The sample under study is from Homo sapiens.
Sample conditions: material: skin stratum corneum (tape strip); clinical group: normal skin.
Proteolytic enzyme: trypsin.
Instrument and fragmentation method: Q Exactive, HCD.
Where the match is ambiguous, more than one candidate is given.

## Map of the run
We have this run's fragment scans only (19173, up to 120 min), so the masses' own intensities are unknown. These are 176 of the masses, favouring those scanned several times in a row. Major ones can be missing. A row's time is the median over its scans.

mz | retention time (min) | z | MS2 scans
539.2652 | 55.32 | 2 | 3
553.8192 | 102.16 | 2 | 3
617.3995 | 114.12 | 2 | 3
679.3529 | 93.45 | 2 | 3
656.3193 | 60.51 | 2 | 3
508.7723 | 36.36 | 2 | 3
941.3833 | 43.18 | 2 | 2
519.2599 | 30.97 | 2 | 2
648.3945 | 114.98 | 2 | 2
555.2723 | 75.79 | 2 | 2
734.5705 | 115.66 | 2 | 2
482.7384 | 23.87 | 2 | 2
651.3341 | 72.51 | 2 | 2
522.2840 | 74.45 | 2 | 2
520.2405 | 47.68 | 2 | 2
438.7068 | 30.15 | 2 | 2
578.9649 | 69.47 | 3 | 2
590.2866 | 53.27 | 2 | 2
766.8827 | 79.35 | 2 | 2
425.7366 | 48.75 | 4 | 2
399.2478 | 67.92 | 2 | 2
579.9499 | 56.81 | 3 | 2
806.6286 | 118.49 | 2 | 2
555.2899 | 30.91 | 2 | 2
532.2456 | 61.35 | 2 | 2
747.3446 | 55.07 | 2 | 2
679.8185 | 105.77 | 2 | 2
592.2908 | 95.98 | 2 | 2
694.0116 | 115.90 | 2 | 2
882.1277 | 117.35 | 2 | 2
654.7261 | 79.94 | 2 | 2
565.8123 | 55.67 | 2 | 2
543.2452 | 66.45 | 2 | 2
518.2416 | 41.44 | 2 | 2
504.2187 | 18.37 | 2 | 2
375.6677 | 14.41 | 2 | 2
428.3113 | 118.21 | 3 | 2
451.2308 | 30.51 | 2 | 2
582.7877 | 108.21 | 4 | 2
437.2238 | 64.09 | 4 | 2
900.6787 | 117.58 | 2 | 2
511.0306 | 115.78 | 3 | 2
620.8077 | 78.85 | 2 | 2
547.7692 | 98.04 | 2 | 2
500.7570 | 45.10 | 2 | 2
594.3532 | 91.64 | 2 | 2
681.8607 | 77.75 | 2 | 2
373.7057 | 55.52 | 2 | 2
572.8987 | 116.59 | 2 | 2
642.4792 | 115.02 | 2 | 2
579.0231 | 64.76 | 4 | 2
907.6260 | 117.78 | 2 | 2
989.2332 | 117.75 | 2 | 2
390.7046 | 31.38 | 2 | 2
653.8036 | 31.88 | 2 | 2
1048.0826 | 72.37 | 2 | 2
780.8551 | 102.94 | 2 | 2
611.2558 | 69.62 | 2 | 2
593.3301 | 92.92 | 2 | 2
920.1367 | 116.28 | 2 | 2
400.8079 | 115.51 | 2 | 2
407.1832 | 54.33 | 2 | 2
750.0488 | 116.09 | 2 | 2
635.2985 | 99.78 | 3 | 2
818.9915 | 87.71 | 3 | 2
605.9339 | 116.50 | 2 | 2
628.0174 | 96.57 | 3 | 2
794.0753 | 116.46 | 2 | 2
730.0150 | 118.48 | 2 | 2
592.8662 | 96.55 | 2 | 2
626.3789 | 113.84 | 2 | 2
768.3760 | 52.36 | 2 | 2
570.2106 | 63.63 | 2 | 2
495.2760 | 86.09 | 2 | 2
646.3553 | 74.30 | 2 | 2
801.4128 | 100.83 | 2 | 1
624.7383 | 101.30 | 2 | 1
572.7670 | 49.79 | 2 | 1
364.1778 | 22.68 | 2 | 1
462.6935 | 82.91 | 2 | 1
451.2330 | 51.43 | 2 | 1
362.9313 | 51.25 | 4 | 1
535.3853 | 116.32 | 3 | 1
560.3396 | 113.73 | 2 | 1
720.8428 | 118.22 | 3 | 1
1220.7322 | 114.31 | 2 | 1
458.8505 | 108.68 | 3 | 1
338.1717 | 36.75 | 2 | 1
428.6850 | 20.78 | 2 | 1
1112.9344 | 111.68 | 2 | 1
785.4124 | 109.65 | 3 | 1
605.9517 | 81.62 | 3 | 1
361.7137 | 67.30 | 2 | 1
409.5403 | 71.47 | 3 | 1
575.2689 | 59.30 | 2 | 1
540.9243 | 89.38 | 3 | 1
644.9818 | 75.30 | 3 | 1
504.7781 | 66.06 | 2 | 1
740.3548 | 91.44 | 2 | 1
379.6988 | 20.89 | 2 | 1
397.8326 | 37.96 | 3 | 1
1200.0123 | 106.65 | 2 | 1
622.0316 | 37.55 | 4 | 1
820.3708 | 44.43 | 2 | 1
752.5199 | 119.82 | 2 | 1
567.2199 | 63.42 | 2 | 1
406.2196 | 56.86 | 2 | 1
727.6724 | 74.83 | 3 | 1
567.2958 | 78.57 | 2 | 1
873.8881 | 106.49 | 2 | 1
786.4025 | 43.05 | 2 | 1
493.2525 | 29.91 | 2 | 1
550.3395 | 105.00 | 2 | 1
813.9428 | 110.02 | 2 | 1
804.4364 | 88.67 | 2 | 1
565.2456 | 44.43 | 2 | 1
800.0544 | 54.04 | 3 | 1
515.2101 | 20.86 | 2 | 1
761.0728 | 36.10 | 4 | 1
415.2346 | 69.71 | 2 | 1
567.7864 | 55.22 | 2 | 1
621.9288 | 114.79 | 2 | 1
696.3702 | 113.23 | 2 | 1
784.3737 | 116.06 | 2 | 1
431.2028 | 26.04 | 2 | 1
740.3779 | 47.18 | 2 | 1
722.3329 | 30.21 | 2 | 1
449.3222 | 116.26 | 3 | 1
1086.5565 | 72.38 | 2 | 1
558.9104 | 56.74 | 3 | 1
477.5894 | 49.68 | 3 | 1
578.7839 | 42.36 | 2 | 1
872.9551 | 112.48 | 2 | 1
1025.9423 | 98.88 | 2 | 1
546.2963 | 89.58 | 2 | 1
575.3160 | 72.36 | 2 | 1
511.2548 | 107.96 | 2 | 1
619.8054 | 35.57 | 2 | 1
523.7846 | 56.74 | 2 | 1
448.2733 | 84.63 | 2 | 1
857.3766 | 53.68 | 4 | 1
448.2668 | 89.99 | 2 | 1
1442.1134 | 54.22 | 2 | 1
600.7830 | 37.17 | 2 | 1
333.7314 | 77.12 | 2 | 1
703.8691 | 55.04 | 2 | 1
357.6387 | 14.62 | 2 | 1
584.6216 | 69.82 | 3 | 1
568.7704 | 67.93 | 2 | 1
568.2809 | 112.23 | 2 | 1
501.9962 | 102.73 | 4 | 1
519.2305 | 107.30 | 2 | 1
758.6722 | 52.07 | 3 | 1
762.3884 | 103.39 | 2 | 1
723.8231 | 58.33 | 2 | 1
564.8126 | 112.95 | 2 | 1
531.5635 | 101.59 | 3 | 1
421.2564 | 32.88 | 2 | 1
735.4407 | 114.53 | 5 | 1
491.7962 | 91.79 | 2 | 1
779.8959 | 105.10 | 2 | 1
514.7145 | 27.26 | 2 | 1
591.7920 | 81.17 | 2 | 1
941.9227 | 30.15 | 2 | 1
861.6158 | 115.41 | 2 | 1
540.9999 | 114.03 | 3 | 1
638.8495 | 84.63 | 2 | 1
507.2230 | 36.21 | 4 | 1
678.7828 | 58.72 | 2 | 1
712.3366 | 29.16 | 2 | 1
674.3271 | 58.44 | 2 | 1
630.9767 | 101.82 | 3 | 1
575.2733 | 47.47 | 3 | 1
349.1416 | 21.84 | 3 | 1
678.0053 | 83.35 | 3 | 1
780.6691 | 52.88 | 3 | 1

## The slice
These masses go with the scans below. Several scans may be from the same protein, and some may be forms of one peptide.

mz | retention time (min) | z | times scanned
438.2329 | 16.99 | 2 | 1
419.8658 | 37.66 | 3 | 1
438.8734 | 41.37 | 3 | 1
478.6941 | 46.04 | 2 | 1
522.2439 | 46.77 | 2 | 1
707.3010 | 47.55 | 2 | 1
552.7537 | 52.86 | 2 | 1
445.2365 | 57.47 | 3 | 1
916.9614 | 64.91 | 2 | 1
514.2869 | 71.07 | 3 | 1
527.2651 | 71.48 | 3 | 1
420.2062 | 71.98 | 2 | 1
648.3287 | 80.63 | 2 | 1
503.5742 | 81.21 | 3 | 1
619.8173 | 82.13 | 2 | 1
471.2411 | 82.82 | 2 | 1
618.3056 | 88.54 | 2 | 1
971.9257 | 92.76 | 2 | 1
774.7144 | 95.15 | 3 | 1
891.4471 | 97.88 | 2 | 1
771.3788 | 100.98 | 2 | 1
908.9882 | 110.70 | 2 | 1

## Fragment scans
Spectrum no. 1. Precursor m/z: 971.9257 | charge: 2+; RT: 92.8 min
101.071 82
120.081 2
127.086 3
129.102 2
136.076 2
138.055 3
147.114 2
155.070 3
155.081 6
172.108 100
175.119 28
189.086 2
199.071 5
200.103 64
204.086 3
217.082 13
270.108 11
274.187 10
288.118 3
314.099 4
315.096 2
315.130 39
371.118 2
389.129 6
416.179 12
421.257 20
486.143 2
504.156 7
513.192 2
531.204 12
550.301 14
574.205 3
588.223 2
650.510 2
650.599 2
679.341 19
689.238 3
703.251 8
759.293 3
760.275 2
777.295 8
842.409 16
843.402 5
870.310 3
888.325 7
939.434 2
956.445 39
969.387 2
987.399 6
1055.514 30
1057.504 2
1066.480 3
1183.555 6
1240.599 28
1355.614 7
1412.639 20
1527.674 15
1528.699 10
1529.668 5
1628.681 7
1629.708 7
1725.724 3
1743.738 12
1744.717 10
Top candidate: (cam)-AADTDGDGQVNYEEFVR
Probability correct: 0.70
Also possible: none of these [0.30]
From: Calmodulin-like protein 3 (CALML3, P27482), if the peptide is right
Ion assignments:
a(1)+ 101.071
immonium F 120.081
immonium Y 136.076
a(2)+ 172.108
y(1)+ 175.119
DT-CO internal 189.086
DT-H2O internal 199.071
b(2)+ 200.103
DT internal 217.082
ADT-H2O internal 270.108
y(2)+ 274.187
ADT internal 288.118
b(3)+ 315.130
DTDG internal 389.129
b(4)+ 416.179
y(3)+ 421.257
b(5)-H2O+ 513.192
b(5)+ 531.204
y(4)+ 550.301
b(6)+ 588.223
y(5)+ 679.341
b(7)+ 703.251
b(8)+ 760.275
y(6)+ 842.409
b(9)-H2O+ 870.310
b(9)+ 888.325
y(7)+ 956.445
b(10)-H2O+ 969.387
b(10)+ 987.399
y(8)+ 1055.514
y(10)+ 1240.599
y(11)+ 1355.614
y(12)+ 1412.639
y(13)+ 1527.674
y(15)-H2O+ 1725.724
y(15)+ 1743.738

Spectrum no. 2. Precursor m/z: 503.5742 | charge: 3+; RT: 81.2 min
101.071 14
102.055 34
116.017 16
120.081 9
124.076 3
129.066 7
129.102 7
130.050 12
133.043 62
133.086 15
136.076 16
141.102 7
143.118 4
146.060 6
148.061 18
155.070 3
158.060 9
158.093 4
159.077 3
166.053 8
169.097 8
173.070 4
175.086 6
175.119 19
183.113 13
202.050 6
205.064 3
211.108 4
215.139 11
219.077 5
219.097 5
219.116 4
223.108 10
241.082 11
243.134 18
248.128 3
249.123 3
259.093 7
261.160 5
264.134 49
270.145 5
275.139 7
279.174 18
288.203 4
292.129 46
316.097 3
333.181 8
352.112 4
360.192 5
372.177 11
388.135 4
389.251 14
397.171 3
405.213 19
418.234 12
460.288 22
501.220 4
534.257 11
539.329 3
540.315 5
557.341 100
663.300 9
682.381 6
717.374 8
Top candidate: (cam)-AYLEEEC(cam)PATLR
Probability correct: 0.90
Also possible: nothing close
From: Zinc-alpha-2-glycoprotein (AZGP1, P25311)
Ion assignments:
a(1)+ 101.071
immonium E 102.055
b(1)+ 129.066
immonium C(cam) 133.043
immonium Y 136.076
PA-CO internal 141.102
y(1)-NH3+ 158.093
PA internal 169.097
y(1)+ 175.119
TL internal 215.139
EE-H2O internal 241.082
LE internal 243.134
EE internal 259.093
a(2)+ 264.134
PAT internal 270.145
y(5)++ 279.174
y(2)+ 288.203
b(2)+ 292.129
LEE internal 372.177
EEE internal 388.135
y(3)+ 389.251
b(3)+ 405.213
y(4)+ 460.288
LEEE internal 501.220
b(4)+ 534.257
y(5)-H2O+ 539.329
y(5)-NH3+ 540.315
y(5)+ 557.341
b(5)+ 663.300
y(6)+ 717.374

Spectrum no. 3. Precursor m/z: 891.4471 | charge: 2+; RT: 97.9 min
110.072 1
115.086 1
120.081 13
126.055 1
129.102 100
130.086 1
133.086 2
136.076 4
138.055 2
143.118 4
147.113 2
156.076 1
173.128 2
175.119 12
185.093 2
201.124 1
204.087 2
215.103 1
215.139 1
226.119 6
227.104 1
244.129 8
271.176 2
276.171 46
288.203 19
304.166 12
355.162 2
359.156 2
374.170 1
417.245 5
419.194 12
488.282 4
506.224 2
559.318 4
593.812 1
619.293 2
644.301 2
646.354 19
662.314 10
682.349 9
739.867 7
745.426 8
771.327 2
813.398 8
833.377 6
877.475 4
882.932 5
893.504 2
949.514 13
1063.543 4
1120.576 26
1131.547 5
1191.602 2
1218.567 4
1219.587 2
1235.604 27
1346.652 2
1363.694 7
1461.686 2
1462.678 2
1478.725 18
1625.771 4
Top candidate: (cam)-VFDKDGNGFVSAAELR
Probability correct: 0.85
Also possible: none of these [0.15]
From: Calmodulin-like protein 3 (CALML3, P27482)
Ion assignments:
immonium F 120.081
a(1)+ 129.102
y(1)+ 175.119
DK internal 244.129
y(2)-NH3+ 271.176
a(2)+ 276.171
y(2)+ 288.203
b(2)+ 304.166
DKD internal 359.156
y(3)+ 417.245
b(3)+ 419.194
y(4)+ 488.282
FDKD internal 506.224
y(5)+ 559.318
b(5)-H2O+ 644.301
y(6)+ 646.354
b(5)+ 662.314
y(13)++ 682.349
y(14)++ 739.867
y(7)+ 745.426
y(15)++ 813.398
b(7)+ 833.377
parent-NH3++ 882.932
y(9)+ 949.514
y(10)+ 1063.543
y(11)+ 1120.576
y(12)-NH3+ 1218.567
y(12)+ 1235.604
y(13)-NH3+ 1346.652
y(13)+ 1363.694
y(14)-NH3+ 1461.686
y(14)-NH3+ 13C 1462.678
y(14)+ 1478.725
y(15)+ 1625.771

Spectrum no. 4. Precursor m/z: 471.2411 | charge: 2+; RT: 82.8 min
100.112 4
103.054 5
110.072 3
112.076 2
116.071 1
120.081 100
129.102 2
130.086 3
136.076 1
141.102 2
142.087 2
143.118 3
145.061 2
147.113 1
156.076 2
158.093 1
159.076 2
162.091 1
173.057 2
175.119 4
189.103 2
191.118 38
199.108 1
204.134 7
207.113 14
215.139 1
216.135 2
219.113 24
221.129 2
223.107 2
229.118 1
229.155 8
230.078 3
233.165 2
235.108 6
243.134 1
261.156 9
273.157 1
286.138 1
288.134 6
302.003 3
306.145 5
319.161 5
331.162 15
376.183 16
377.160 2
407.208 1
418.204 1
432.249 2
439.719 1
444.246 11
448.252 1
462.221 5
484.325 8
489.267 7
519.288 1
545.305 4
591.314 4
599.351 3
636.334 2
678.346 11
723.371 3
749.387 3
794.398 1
Top candidate: FASFIDNK
Probability correct: 0.99
Also possible: nothing close
From: DENN domain-containing protein 5A (DENND5A, Q6IQ26)
Ion assignments:
immonium F 120.081
y(1)-H2O+ 129.102
y(1)-NH3+ 130.086
y(1)+ 147.113
AS internal 159.076
a(2)+ 191.118
SF-CO internal 207.113
b(2)+ 219.113
ID internal 229.118
DN internal 230.078
SF internal 235.108
y(2)+ 261.156
b(3)-H2O+ 288.134
b(3)+ 306.145
y(3)+ 376.183
y(4)+ 489.267
y(5)+ 636.334
y(6)+ 723.371
y(7)+ 794.398

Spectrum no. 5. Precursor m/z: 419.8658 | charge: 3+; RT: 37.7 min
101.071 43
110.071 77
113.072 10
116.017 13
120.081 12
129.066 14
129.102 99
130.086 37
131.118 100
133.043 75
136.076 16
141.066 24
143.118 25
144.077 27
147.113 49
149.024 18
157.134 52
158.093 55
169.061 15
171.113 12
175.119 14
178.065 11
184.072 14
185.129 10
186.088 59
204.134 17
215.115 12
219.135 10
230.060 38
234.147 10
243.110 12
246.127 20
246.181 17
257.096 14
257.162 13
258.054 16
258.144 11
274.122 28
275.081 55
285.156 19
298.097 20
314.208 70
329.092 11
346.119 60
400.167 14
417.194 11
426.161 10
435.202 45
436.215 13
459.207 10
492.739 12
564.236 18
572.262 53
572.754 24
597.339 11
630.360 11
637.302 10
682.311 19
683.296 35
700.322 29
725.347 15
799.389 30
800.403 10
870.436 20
Top candidate: LC(cam)NAVQHC(cam)QK
Probability correct: 0.99
Also possible: nothing close
From: Proactivator polypeptide-like 1 (PSAPL1, Q6NUJ1)
Ion assignments:
immonium Q 101.071
immonium H 110.071
y(1)-H2O+ 129.102
y(1)-NH3+ 130.086
immonium C(cam) 133.043
y(1)+ 147.113
a(2)+ 246.127
y(2)-H2O+ 257.162
y(2)-NH3+ 258.144
b(2)+ 274.122
NAV internal 285.156
C(cam)NA internal 346.119
y(3)-H2O+ 417.194
y(3)+ 435.202
b(4)+ 459.207
y(8)++ 492.739
y(9)-NH3++ 564.236
y(4)+ 572.262
y(9)++ 572.754
y(5)-NH3+ 683.296
y(5)+ 700.322
y(6)+ 799.389

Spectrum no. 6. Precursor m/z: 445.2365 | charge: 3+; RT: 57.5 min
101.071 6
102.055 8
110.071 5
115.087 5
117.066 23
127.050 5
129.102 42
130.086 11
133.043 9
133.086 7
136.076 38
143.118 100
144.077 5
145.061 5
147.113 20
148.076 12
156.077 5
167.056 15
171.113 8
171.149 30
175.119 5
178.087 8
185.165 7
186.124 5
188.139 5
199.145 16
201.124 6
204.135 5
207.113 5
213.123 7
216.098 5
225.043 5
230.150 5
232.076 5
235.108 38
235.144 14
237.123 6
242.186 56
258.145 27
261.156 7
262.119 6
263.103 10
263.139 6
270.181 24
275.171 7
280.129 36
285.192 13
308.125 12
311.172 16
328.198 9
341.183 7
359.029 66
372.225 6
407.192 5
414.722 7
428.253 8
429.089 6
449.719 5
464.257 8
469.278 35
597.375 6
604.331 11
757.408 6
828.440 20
Top candidate: (cam)-SYVVAC(cam)KPPQK
Probability correct: 0.80
Also possible: none of these [0.20]
From: Ribonuclease 7 (RNASE7, Q9H1E1), if the peptide is right
Ion assignments:
immonium Q 101.071
a(1)+ 117.066
y(1)-H2O+ 129.102
y(1)-NH3+ 130.086
immonium C(cam) 133.043
immonium Y 136.076
b(1)+ 145.061
y(1)+ 147.113
y(4)++ 235.144
y(2)-NH3+ 258.145
VVA internal 270.181
y(2)+ 275.171
a(2)+ 280.129
b(2)+ 308.125
y(3)+ 372.225
b(3)+ 407.192
y(7)++ 414.722
y(8)++ 464.257
y(4)+ 469.278
y(5)+ 597.375
y(6)+ 757.408
y(7)+ 828.440

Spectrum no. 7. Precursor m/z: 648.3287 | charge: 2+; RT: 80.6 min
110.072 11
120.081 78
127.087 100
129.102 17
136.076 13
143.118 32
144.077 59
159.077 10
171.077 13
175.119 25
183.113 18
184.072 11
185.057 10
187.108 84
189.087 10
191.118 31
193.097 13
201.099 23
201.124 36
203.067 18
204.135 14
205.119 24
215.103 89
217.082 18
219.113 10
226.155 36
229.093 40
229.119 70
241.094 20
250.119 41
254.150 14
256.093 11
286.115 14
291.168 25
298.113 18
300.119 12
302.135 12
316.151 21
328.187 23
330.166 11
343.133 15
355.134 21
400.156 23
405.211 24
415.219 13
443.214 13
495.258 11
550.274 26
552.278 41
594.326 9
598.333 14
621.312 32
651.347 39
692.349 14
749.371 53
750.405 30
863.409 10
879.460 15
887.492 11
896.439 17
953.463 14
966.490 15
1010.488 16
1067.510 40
Top candidate: no peptide assigned

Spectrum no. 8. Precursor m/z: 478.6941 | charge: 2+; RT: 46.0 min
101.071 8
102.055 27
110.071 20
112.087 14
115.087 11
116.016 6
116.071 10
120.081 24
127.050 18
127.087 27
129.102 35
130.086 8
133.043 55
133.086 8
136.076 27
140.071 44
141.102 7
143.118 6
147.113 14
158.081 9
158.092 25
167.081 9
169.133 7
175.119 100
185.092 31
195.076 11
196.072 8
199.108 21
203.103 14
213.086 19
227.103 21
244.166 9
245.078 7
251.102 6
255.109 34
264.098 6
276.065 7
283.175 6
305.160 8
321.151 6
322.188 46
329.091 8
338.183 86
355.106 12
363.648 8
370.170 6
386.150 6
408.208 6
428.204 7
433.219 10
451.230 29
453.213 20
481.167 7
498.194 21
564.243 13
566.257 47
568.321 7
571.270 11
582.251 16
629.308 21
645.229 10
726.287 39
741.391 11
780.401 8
Top candidate: ETC(cam)DEFR
Probability correct: 0.99
Also possible: nothing close
From: Serine protease inhibitor Kazal-type 5 (SPINK5, Q9NQ38)
Ion assignments:
a(1)+ 102.055
immonium R-NH3 112.087
immonium F 120.081
immonium C(cam) 133.043
y(1)-NH3+ 158.092
y(1)+ 175.119
a(2)+ 203.103
b(2)-H2O+ 213.086
y(2)-NH3+ 305.160
y(2)+ 322.188
y(5)++ 363.648
y(3)-H2O+ 433.219
y(3)+ 451.230
y(4)+ 566.257
y(5)+ 726.287

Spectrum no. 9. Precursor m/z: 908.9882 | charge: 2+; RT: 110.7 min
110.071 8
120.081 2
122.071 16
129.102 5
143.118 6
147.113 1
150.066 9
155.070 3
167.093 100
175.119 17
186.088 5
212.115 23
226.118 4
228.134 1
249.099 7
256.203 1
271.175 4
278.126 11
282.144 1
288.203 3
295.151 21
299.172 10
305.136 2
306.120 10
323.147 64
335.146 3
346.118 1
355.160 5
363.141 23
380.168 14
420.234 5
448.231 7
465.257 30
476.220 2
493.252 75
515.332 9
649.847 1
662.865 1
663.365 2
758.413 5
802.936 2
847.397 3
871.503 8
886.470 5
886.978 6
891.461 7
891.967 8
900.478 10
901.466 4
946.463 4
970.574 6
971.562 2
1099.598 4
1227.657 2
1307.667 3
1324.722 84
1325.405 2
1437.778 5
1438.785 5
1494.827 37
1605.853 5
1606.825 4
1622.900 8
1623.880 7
Top candidate: (cam)-HQGLPQEVLNENLLR
Probability correct: 0.65
Also possible: H(cam)QGLPQEVLNENLLR [0.25]
The peaks do not settle the modification site.
From: Alpha-S1-casein (CSN1S1, P02662, Bos taurus), a common contaminant
Ion assignments (first sequence):
immonium H 110.071
a(1)+ 167.093
y(1)+ 175.119
QG internal 186.088
PQ internal 226.118
LN internal 228.134
y(2)-NH3+ 271.175
y(2)+ 288.203
a(2)+ 295.151
QGL internal 299.172
b(2)-H2O+ 305.136
b(2)-NH3+ 306.120
b(2)+ 323.147
PQE internal 355.160
b(3)-NH3+ 363.141
b(3)+ 380.168
a(4)+ 465.257
b(4)-NH3+ 476.220
b(4)+ 493.252
y(4)+ 515.332
y(11)++ 662.865
y(11)++ 13C 663.365
y(6)+ 758.413
y(14)-H2O++ 802.936
b(7)+ 847.397
y(7)+ 871.503
parent-NH3++ 900.478
b(8)+ 946.463
y(8)+ 970.574
y(9)+ 1099.598
y(10)+ 1227.657
y(11)+ 1324.722
y(12)+ 1437.778
y(12)+ 13C 1438.785
y(13)+ 1494.827
y(14)-NH3+ 1605.853
y(14)+ 1622.900

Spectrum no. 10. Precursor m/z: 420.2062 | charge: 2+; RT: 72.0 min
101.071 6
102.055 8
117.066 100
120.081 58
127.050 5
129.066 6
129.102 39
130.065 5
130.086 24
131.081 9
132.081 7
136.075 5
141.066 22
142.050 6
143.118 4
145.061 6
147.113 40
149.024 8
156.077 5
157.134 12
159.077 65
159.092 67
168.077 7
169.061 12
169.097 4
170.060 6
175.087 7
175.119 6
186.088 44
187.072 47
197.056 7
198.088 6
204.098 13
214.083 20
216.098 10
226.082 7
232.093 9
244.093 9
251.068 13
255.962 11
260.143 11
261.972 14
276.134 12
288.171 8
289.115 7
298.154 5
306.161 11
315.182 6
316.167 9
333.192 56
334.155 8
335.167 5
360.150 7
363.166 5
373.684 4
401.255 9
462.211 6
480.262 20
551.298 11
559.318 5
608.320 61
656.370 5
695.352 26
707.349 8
Top candidate: (cam)-SSGAFWK
Probability correct: 0.85
Also possible: none of these [0.15]
From: Zinc-alpha-2-glycoprotein (AZGP1, P25311)
Ion assignments:
GA-CO internal 101.071
a(1)+ 117.066
immonium F 120.081
GA internal 129.066
y(1)-H2O+ 129.102
y(1)-NH3+ 130.086
b(1)+ 145.061
y(1)+ 147.113
immonium W 159.092
SGA-H2O internal 198.088
a(2)+ 204.098
b(2)-H2O+ 214.083
SGA internal 216.098
b(2)+ 232.093
GAF internal 276.134
b(3)+ 289.115
FW-CO internal 306.161
y(2)-H2O+ 315.182
y(2)-NH3+ 316.167
y(2)+ 333.192
FW internal 334.155
b(4)+ 360.150
SGAF internal 363.166
GAFW internal 462.211
y(3)+ 480.262
y(4)+ 551.298
y(5)+ 608.320
y(6)+ 695.352

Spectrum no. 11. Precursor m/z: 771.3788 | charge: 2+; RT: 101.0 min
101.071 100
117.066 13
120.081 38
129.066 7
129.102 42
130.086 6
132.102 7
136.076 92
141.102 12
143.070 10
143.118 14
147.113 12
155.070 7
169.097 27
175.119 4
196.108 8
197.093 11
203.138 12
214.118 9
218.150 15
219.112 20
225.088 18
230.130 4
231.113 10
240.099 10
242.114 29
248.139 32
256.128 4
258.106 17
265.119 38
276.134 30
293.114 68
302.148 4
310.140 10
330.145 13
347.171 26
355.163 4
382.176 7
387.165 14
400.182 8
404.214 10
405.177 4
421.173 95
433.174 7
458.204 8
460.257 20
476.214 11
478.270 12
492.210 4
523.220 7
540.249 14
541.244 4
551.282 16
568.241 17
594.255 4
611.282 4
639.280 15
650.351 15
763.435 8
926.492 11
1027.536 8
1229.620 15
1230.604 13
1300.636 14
Top candidate: (cam)-SPASDTYIVFGEAK
Probability correct: 0.55
Also possible: none of these [0.45]
From: Nascent polypeptide-associated complex subunit alpha (NACA, Q13765), if the peptide is right
Ion assignments:
a(1)+ 117.066
immonium F 120.081
y(1)-H2O+ 129.102
y(1)-NH3+ 130.086
immonium Y 136.076
y(1)+ 147.113
a(2)+ 214.118
y(2)+ 218.150
GEA-H2O internal 240.099
b(2)+ 242.114
PAS internal 256.128
GEA internal 258.106
b(4)-H2O+ 382.176
b(4)+ 400.182
y(4)+ 404.214
FGEA internal 405.177
y(5)+ 551.282
y(6)+ 650.351
y(7)+ 763.435
y(8)+ 926.492
y(9)+ 1027.536
y(11)+ 1229.620
y(12)+ 1300.636

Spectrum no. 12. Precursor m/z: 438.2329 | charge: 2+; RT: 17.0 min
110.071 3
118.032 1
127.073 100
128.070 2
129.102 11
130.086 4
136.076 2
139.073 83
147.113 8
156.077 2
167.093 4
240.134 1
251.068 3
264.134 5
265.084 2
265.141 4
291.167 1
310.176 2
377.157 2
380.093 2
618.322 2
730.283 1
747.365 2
Top candidate: KENNKDK
Probability correct: 0.90
Also possible: nothing close
From: Homeobox protein Hox-C8 (HOXC8, P31273) (or a close relative)
Ion assignments:
y(1)-H2O+ 129.102
y(1)-NH3+ 130.086
y(1)+ 147.113
b(2)-H2O+ 240.134
y(5)+ 618.322
y(6)+ 747.365

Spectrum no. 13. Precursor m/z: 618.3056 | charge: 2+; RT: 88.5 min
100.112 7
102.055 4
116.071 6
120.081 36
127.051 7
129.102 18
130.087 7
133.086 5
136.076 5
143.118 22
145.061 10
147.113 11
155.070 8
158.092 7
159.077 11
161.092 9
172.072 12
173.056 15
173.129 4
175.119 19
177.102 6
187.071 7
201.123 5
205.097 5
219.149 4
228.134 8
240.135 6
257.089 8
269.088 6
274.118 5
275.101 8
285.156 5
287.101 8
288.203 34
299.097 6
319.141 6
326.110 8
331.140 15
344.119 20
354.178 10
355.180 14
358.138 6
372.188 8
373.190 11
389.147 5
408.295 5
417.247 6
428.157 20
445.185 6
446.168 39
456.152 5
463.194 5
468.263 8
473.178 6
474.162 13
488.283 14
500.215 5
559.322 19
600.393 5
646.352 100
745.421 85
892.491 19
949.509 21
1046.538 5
Relative to scan 3, this peptide measures about 546.28 Da lighter. The peaks in common include scan 3's y(1)+, y(2)+, y(3)+, y(4)+, y(5)+, y(6)+, y(7)+ and y(9)+. Shifted by that mass: that scan's b(7)+ to 287.101 (b(3)+ here).
Top candidate: DGNGFVSAAELR
Probability correct: 0.99
Also possible: nothing close
From: Calmodulin-like protein 3 (CALML3, P27482)
Ion assignments:
immonium E 102.055
immonium F 120.081
a(2)+ 145.061
y(1)-NH3+ 158.092
SA internal 159.077
GN internal 172.072
b(2)+ 173.056
y(1)+ 175.119
GF-CO internal 177.102
GF internal 205.097
b(3)-H2O+ 269.088
b(3)+ 287.101
y(2)+ 288.203
NGF internal 319.141
b(4)-H2O+ 326.110
b(4)+ 344.119
y(3)+ 417.247
b(5)-H2O+ 473.178
b(5)-NH3+ 474.162
y(4)+ 488.283
y(5)+ 559.322
y(6)+ 646.352
y(7)+ 745.421
y(8)+ 892.491
y(9)+ 949.509

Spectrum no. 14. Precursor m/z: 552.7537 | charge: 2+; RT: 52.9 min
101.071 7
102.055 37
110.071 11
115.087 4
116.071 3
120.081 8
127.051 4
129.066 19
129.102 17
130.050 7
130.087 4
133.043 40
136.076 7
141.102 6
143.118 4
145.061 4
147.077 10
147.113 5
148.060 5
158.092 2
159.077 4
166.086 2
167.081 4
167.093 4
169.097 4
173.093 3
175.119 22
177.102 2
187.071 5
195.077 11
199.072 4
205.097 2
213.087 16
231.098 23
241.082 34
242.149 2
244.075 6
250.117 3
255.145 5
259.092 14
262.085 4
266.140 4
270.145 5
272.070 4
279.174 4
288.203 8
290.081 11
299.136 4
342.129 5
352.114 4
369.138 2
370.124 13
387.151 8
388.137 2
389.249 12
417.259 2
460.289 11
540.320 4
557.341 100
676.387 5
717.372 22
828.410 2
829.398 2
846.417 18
Against scan 2, this peptide measures about 404.21 Da lighter. Shared peaks include scan 2's y(1)+, y(2)+, y(3)+, y(4)+, y(5)+, y(5)++ and y(6)+. Shifted by that mass: scan 2's b(5)+ to 259.092 (b(2)+ here).
Top candidate: EEEC(cam)PATLR
Probability correct: 0.99
Also possible: nothing close
From: Zinc-alpha-2-glycoprotein (AZGP1, P25311)
Ion assignments:
a(1)+ 102.055
immonium C(cam) 133.043
PA-CO internal 141.102
y(1)-NH3+ 158.092
PA internal 169.097
AT internal 173.093
y(1)+ 175.119
a(2)+ 231.098
b(2)-H2O+ 241.082
b(2)+ 259.092
EC(cam)-CO internal 262.085
PAT internal 270.145
EC(cam)-H2O internal 272.070
y(5)++ 279.174
y(2)+ 288.203
EC(cam) internal 290.081
b(3)-H2O+ 370.124
b(3)+ 388.137
y(3)+ 389.249
y(4)+ 460.289
y(5)-NH3+ 540.320
y(5)+ 557.341
y(6)+ 717.372
y(7)-H2O+ 828.410
y(7)+ 846.417

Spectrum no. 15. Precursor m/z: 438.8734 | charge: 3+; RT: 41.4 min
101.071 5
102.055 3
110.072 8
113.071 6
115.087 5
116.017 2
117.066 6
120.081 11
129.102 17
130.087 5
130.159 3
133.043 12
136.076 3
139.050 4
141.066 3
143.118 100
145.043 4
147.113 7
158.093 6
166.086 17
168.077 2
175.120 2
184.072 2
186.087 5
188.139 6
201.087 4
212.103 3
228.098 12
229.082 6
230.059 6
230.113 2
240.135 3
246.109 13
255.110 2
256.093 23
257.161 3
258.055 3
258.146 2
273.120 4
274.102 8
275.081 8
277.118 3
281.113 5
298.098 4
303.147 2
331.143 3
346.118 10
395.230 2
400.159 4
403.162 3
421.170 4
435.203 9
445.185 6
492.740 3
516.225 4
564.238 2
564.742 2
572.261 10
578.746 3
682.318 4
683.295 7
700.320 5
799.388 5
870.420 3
Relative to scan 5, this peptide measures about 57.02 Da heavier. Recurring here: that scan's y(1)+, y(3)+, y(4)+, y(5)+, y(6)+ and y(8)++. Shifted by that mass: that scan's b(2)+ to 331.143, b(4)+ to 516.225.
Top candidate: (cam)-LC(cam)NAVQHC(cam)QK
Probability correct: 0.90
Also possible: nothing close
From: Proactivator polypeptide-like 1 (PSAPL1, Q6NUJ1)
Ion assignments:
immonium Q 101.071
immonium H 110.072
y(1)-H2O+ 129.102
y(1)-NH3+ 130.087
immonium C(cam) 133.043
a(1)+ 143.118
y(1)+ 147.113
NA-CO internal 158.093
NA internal 186.087
y(2)-H2O+ 257.161
y(2)-NH3+ 258.146
C(cam)N internal 275.081
HC(cam) internal 298.098
a(2)+ 303.147
b(2)+ 331.143
C(cam)NA internal 346.118
y(3)+ 435.203
b(3)+ 445.185
y(8)++ 492.740
b(4)+ 516.225
y(9)-NH3++ 564.238
y(9)-NH3++ 13C 564.742
y(4)+ 572.261
y(5)-NH3+ 683.295
y(5)+ 700.320
y(6)+ 799.388
y(7)+ 870.420

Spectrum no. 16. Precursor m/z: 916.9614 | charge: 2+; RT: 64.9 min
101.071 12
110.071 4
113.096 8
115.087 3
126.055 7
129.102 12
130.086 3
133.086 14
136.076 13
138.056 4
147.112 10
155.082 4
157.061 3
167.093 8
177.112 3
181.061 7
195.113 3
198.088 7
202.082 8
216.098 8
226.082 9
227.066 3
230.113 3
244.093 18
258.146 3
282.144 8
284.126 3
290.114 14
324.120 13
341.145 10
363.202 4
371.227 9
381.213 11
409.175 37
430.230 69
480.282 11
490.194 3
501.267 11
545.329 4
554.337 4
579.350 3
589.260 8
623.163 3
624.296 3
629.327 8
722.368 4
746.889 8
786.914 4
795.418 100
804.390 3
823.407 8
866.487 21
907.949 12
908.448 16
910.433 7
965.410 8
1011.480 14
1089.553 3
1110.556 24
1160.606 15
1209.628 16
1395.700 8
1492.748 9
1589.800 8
Top candidate: QDPPSVVVTSH(cam)QAPGEK
Probability correct: 0.90
Also possible: nothing close
From: Zinc-alpha-2-glycoprotein (AZGP1, P25311)
Ion assignments:
a(1)+ 101.071
immonium H 110.071
y(1)-H2O+ 129.102
y(1)-NH3+ 130.086
y(1)+ 147.112
PG internal 155.082
PP internal 195.113
a(2)+ 216.098
b(2)-H2O+ 226.082
b(2)-NH3+ 227.066
b(2)+ 244.093
y(2)-H2O+ 258.146
PPS internal 282.144
PGE internal 284.126
b(3)-NH3+ 324.120
b(3)+ 341.145
PPSV internal 381.213
y(4)+ 430.230
PPSVV internal 480.282
y(5)+ 501.267
PPSVVV internal 579.350
b(6)+ 624.296
y(6)+ 629.327
y(14)++ 746.889
y(15)-NH3++ 786.914
y(15)++ 795.418
y(7)+ 823.407
parent-H2O++ 907.949
parent-NH3++ 908.448
y(8)+ 910.433
y(9)+ 1011.480
y(10)+ 1110.556
y(11)+ 1209.628
y(13)+ 1395.700
y(14)+ 1492.748
y(15)+ 1589.800

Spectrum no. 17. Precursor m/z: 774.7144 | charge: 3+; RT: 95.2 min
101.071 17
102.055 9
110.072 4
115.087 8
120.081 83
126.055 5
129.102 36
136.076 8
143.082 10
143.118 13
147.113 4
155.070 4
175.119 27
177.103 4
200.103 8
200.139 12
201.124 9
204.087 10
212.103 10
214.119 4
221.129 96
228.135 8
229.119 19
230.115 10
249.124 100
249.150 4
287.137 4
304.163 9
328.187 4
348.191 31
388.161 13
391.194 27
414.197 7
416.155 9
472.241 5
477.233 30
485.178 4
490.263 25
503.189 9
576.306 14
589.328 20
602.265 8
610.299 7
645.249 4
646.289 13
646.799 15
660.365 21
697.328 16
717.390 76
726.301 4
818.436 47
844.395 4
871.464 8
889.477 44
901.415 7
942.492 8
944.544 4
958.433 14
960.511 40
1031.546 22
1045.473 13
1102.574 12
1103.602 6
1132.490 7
Top candidate: TFVEVDENGTQAAAATGAVVSER
Probability correct: 0.99
Also possible: nothing close
From: Serpin B12 (SERPINB12, Q96P63)
Ion assignments:
immonium Q 101.071
immonium E 102.055
AA-CO internal 115.087
immonium F 120.081
AA internal 143.082
y(1)+ 175.119
QA internal 200.103
VE-CO internal 201.124
TQ-H2O internal 212.103
AAA internal 214.119
a(2)+ 221.129
GAV internal 228.135
VE internal 229.119
TQ internal 230.115
b(2)+ 249.124
y(2)-NH3+ 287.137
y(2)+ 304.163
VEV internal 328.187
b(3)+ 348.191
y(3)+ 391.194
y(10)-NH3++ 472.241
b(4)+ 477.233
y(4)+ 490.263
b(5)+ 576.306
y(5)+ 589.328
y(6)+ 660.365
y(7)+ 717.390
y(8)+ 818.436
y(9)-H2O+ 871.464
y(9)+ 889.477
y(10)-H2O+ 942.492
y(10)+ 960.511
y(11)+ 1031.546
y(12)+ 1102.574

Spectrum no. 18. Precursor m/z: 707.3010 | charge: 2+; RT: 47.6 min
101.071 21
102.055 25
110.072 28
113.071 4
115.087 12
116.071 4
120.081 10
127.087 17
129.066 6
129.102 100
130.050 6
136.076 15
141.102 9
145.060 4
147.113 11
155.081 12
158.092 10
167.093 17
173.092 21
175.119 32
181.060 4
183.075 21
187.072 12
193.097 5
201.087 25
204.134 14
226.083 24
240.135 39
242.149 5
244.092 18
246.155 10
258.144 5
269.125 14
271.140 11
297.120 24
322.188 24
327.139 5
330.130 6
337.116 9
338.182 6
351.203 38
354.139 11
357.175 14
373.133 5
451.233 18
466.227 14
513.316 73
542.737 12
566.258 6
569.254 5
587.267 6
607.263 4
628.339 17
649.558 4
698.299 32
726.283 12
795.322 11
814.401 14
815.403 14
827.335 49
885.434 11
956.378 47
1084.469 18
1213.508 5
Relative to scan 8, the neutral mass is about 457.21 Da heavier. Shared peaks include scan 8's y(1)+, y(2)+, y(3)+, y(4)+ and y(5)+.
Top candidate: EAEKETC(cam)DEFR
Probability correct: 0.99
Also possible: nothing close
From: Serine protease inhibitor Kazal-type 5 (SPINK5, Q9NQ38)
Ion assignments:
a(1)+ 102.055
immonium F 120.081
y(1)-NH3+ 158.092
a(2)+ 173.092
y(1)+ 175.119
b(2)-H2O+ 183.075
b(2)+ 201.087
y(2)+ 322.188
b(3)+ 330.130
y(3)+ 451.233
y(8)++ 542.737
y(4)+ 566.258
b(5)-H2O+ 569.254
b(5)+ 587.267
y(9)++ 607.263
parent-H2O++ 698.299
y(5)+ 726.283
y(6)+ 827.335
y(7)+ 956.378
y(8)+ 1084.469
y(9)+ 1213.508

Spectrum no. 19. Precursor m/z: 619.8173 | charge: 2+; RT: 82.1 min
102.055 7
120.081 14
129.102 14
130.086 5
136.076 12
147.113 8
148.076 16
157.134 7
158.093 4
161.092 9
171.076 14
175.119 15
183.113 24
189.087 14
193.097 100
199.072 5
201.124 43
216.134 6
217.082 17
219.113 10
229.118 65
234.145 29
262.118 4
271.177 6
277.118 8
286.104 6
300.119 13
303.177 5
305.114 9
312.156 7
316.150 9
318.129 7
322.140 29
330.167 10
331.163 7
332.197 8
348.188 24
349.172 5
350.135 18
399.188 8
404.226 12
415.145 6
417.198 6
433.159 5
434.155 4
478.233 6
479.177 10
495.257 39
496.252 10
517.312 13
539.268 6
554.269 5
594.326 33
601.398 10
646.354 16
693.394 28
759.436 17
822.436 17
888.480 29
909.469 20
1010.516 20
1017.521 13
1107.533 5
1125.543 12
Top candidate: LDTSEVVFNSK
Probability correct: 0.99
Also possible: nothing close
From: Galectin-7 (LGALS7, P47929)
Ion assignments:
immonium E 102.055
immonium F 120.081
y(1)-H2O+ 129.102
y(1)-NH3+ 130.086
y(1)+ 147.113
TS-CO internal 161.092
TS-H2O internal 171.076
TS internal 189.087
DT-H2O internal 199.072
a(2)+ 201.124
y(2)-H2O+ 216.134
DT internal 217.082
b(2)+ 229.118
y(2)+ 234.145
FN internal 262.118
TSE-H2O internal 300.119
b(3)-H2O+ 312.156
SEV internal 316.150
TSE internal 318.129
b(3)+ 330.167
y(3)-NH3+ 331.163
y(3)+ 348.188
b(4)-H2O+ 399.188
b(4)+ 417.198
DTSE internal 433.159
y(4)-NH3+ 478.233
y(4)+ 495.257
y(10)-H2O++ 554.269
y(5)+ 594.326
y(6)+ 693.394
y(7)+ 822.436
y(8)+ 909.469
y(9)+ 1010.516
y(10)-H2O+ 1107.533
y(10)+ 1125.543

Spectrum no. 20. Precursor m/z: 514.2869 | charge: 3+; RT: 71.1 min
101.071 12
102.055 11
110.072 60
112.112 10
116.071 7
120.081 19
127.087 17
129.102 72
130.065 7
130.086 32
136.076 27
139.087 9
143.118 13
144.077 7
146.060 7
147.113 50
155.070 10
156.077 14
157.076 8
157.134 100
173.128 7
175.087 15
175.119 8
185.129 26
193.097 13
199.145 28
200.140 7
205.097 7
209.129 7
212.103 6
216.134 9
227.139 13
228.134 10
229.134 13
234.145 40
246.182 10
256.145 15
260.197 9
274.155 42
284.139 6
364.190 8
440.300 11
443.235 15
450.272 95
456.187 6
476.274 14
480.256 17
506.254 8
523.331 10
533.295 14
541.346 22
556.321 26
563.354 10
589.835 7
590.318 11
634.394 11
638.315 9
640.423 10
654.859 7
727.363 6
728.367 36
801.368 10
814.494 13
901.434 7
Top candidate: (cam)-RLLTVSSHNLESK
Probability correct: 0.60
Also possible: none of these [0.40]
From: Proactivator polypeptide-like 1 (PSAPL1, Q6NUJ1), if the peptide is right
Ion assignments:
immonium E 102.055
immonium H 110.072
y(1)-H2O+ 129.102
y(1)-NH3+ 130.086
y(1)+ 147.113
y(2)-H2O+ 216.134
y(2)+ 234.145
y(6)++ 364.190
b(3)+ 440.300
y(4)+ 476.274
b(4)-H2O+ 523.331
b(9)++ 533.295
b(4)+ 541.346
b(10)++ 589.835
y(5)+ 590.318
b(5)+ 640.423
y(6)+ 727.363
y(8)+ 901.434

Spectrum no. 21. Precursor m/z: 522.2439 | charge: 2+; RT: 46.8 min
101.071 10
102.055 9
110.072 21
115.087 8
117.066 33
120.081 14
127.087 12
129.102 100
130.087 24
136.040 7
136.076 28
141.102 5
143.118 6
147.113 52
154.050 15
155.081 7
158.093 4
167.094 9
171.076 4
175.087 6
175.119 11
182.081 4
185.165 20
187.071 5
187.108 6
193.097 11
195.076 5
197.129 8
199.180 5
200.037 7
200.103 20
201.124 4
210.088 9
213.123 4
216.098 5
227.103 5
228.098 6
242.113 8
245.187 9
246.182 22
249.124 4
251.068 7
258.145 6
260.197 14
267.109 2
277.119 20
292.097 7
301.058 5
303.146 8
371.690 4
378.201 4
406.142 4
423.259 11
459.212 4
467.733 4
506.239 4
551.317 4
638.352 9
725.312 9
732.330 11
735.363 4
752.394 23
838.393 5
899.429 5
Top candidate: (cam)-SM(ox)NSQYLK
Probability correct: 0.85
Also possible: none of these [0.15]
From: Lysosomal protective protein (CTSA, P10619)
Ion assignments:
immonium Q 101.071
a(1)+ 117.066
y(1)-H2O+ 129.102
y(1)-NH3+ 130.087
immonium Y 136.076
y(1)+ 147.113
b(2)-CH4SO+ 228.098
y(2)+ 260.197
b(2)+ 292.097
b(3)+ 406.142
y(3)+ 423.259
y(4)+ 551.317
y(5)+ 638.352
y(6)-NH3+ 735.363
y(6)+ 752.394
y(7)+ 899.429

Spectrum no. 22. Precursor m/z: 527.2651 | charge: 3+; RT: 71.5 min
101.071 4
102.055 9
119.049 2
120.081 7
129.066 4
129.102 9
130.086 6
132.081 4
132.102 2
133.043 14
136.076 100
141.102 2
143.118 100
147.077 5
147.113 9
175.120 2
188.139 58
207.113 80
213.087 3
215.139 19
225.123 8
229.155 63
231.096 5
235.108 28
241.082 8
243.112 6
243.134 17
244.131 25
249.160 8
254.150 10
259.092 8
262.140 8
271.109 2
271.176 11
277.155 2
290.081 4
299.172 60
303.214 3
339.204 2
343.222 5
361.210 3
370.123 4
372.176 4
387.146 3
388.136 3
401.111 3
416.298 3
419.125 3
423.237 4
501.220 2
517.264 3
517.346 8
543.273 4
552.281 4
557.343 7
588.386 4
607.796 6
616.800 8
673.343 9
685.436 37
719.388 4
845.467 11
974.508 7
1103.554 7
Top candidate: AYLEEEC(cam)PATLRK
Probability correct: 0.99
Also possible: nothing close
From: Zinc-alpha-2-glycoprotein (AZGP1, P25311)
Ion assignments:
immonium E 102.055
y(1)-H2O+ 129.102
y(1)-NH3+ 130.086
immonium C(cam) 133.043
immonium Y 136.076
y(1)+ 147.113
a(2)+ 207.113
b(2)+ 235.108
y(2)+ 303.214
y(6)++ 343.222
EEE-H2O internal 370.123
LEE internal 372.176
EEE internal 388.136
EEC(cam)-H2O internal 401.111
y(3)+ 416.298
EEC(cam) internal 419.125
y(7)++ 423.237
LEEE internal 501.220
y(4)+ 517.346
y(9)-H2O++ 543.273
y(9)++ 552.281
y(5)+ 588.386
y(10)-H2O++ 607.796
y(10)++ 616.800
y(11)++ 673.343
y(6)+ 685.436
y(7)+ 845.467
y(8)+ 974.508
y(9)+ 1103.554

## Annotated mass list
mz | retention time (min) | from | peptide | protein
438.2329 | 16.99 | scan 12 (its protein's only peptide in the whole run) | KENNKDK | HOXC8 (or a close relative) (rests on one peptide)
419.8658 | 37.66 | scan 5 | LC(cam)NAVQHC(cam)QK | PSAPL1
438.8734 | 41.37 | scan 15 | (cam)-LC(cam)NAVQHC(cam)QK | PSAPL1
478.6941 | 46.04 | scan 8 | ETC(cam)DEFR | SPINK5
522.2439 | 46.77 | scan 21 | (cam)-SM(ox)NSQYLK | CTSA
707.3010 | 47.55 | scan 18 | EAEKETC(cam)DEFR | SPINK5
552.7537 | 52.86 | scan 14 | EEEC(cam)PATLR | AZGP1
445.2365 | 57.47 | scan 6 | (cam)-SYVVAC(cam)KPPQK (uncertain) | RNASE7, if the peptide is right
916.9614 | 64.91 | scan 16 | QDPPSVVVTSH(cam)QAPGEK | AZGP1
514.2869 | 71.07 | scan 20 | (cam)-RLLTVSSHNLESK (uncertain) | PSAPL1, if the peptide is right
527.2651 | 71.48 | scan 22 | AYLEEEC(cam)PATLRK | AZGP1
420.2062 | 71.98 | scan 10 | (cam)-SSGAFWK | AZGP1
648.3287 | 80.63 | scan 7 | unlabelled | -
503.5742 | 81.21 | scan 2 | (cam)-AYLEEEC(cam)PATLR | AZGP1
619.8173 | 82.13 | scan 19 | LDTSEVVFNSK | LGALS7
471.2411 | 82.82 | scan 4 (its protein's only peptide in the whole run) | FASFIDNK | DENND5A (rests on one peptide)
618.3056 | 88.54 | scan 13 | DGNGFVSAAELR | CALML3
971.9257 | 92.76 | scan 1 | (cam)-AADTDGDGQVNYEEFVR (uncertain) | CALML3, if the peptide is right
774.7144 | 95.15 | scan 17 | TFVEVDENGTQAAAATGAVVSER | SERPINB12
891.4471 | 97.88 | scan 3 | (cam)-VFDKDGNGFVSAAELR | CALML3
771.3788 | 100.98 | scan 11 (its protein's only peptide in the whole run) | (cam)-SPASDTYIVFGEAK (uncertain) | NACA, if the peptide is right (rests on one peptide)
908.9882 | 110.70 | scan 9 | (cam)-HQGLPQEVLNENLLR (site uncertain) | CSN1S1 of Bos taurus, a contaminant

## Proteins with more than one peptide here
- Scans 2, 10, 14, 16 and 22: 5 peptides of Zinc-alpha-2-glycoprotein (AZGP1, P25311). These scans cover residues 130-136, 180-192 and 204-220 of its 298 residues.
- Scans 3 and 13: 2 peptides of Calmodulin-like protein 3 (CALML3, P27482). These scans cover residues 92-107 of its 149 residues. Scan 1 may belong here too.
- Scans 8 and 18: 2 peptides of Serine protease inhibitor Kazal-type 5 (SPINK5, Q9NQ38). These scans cover residues 626-636 of its 1064 residues.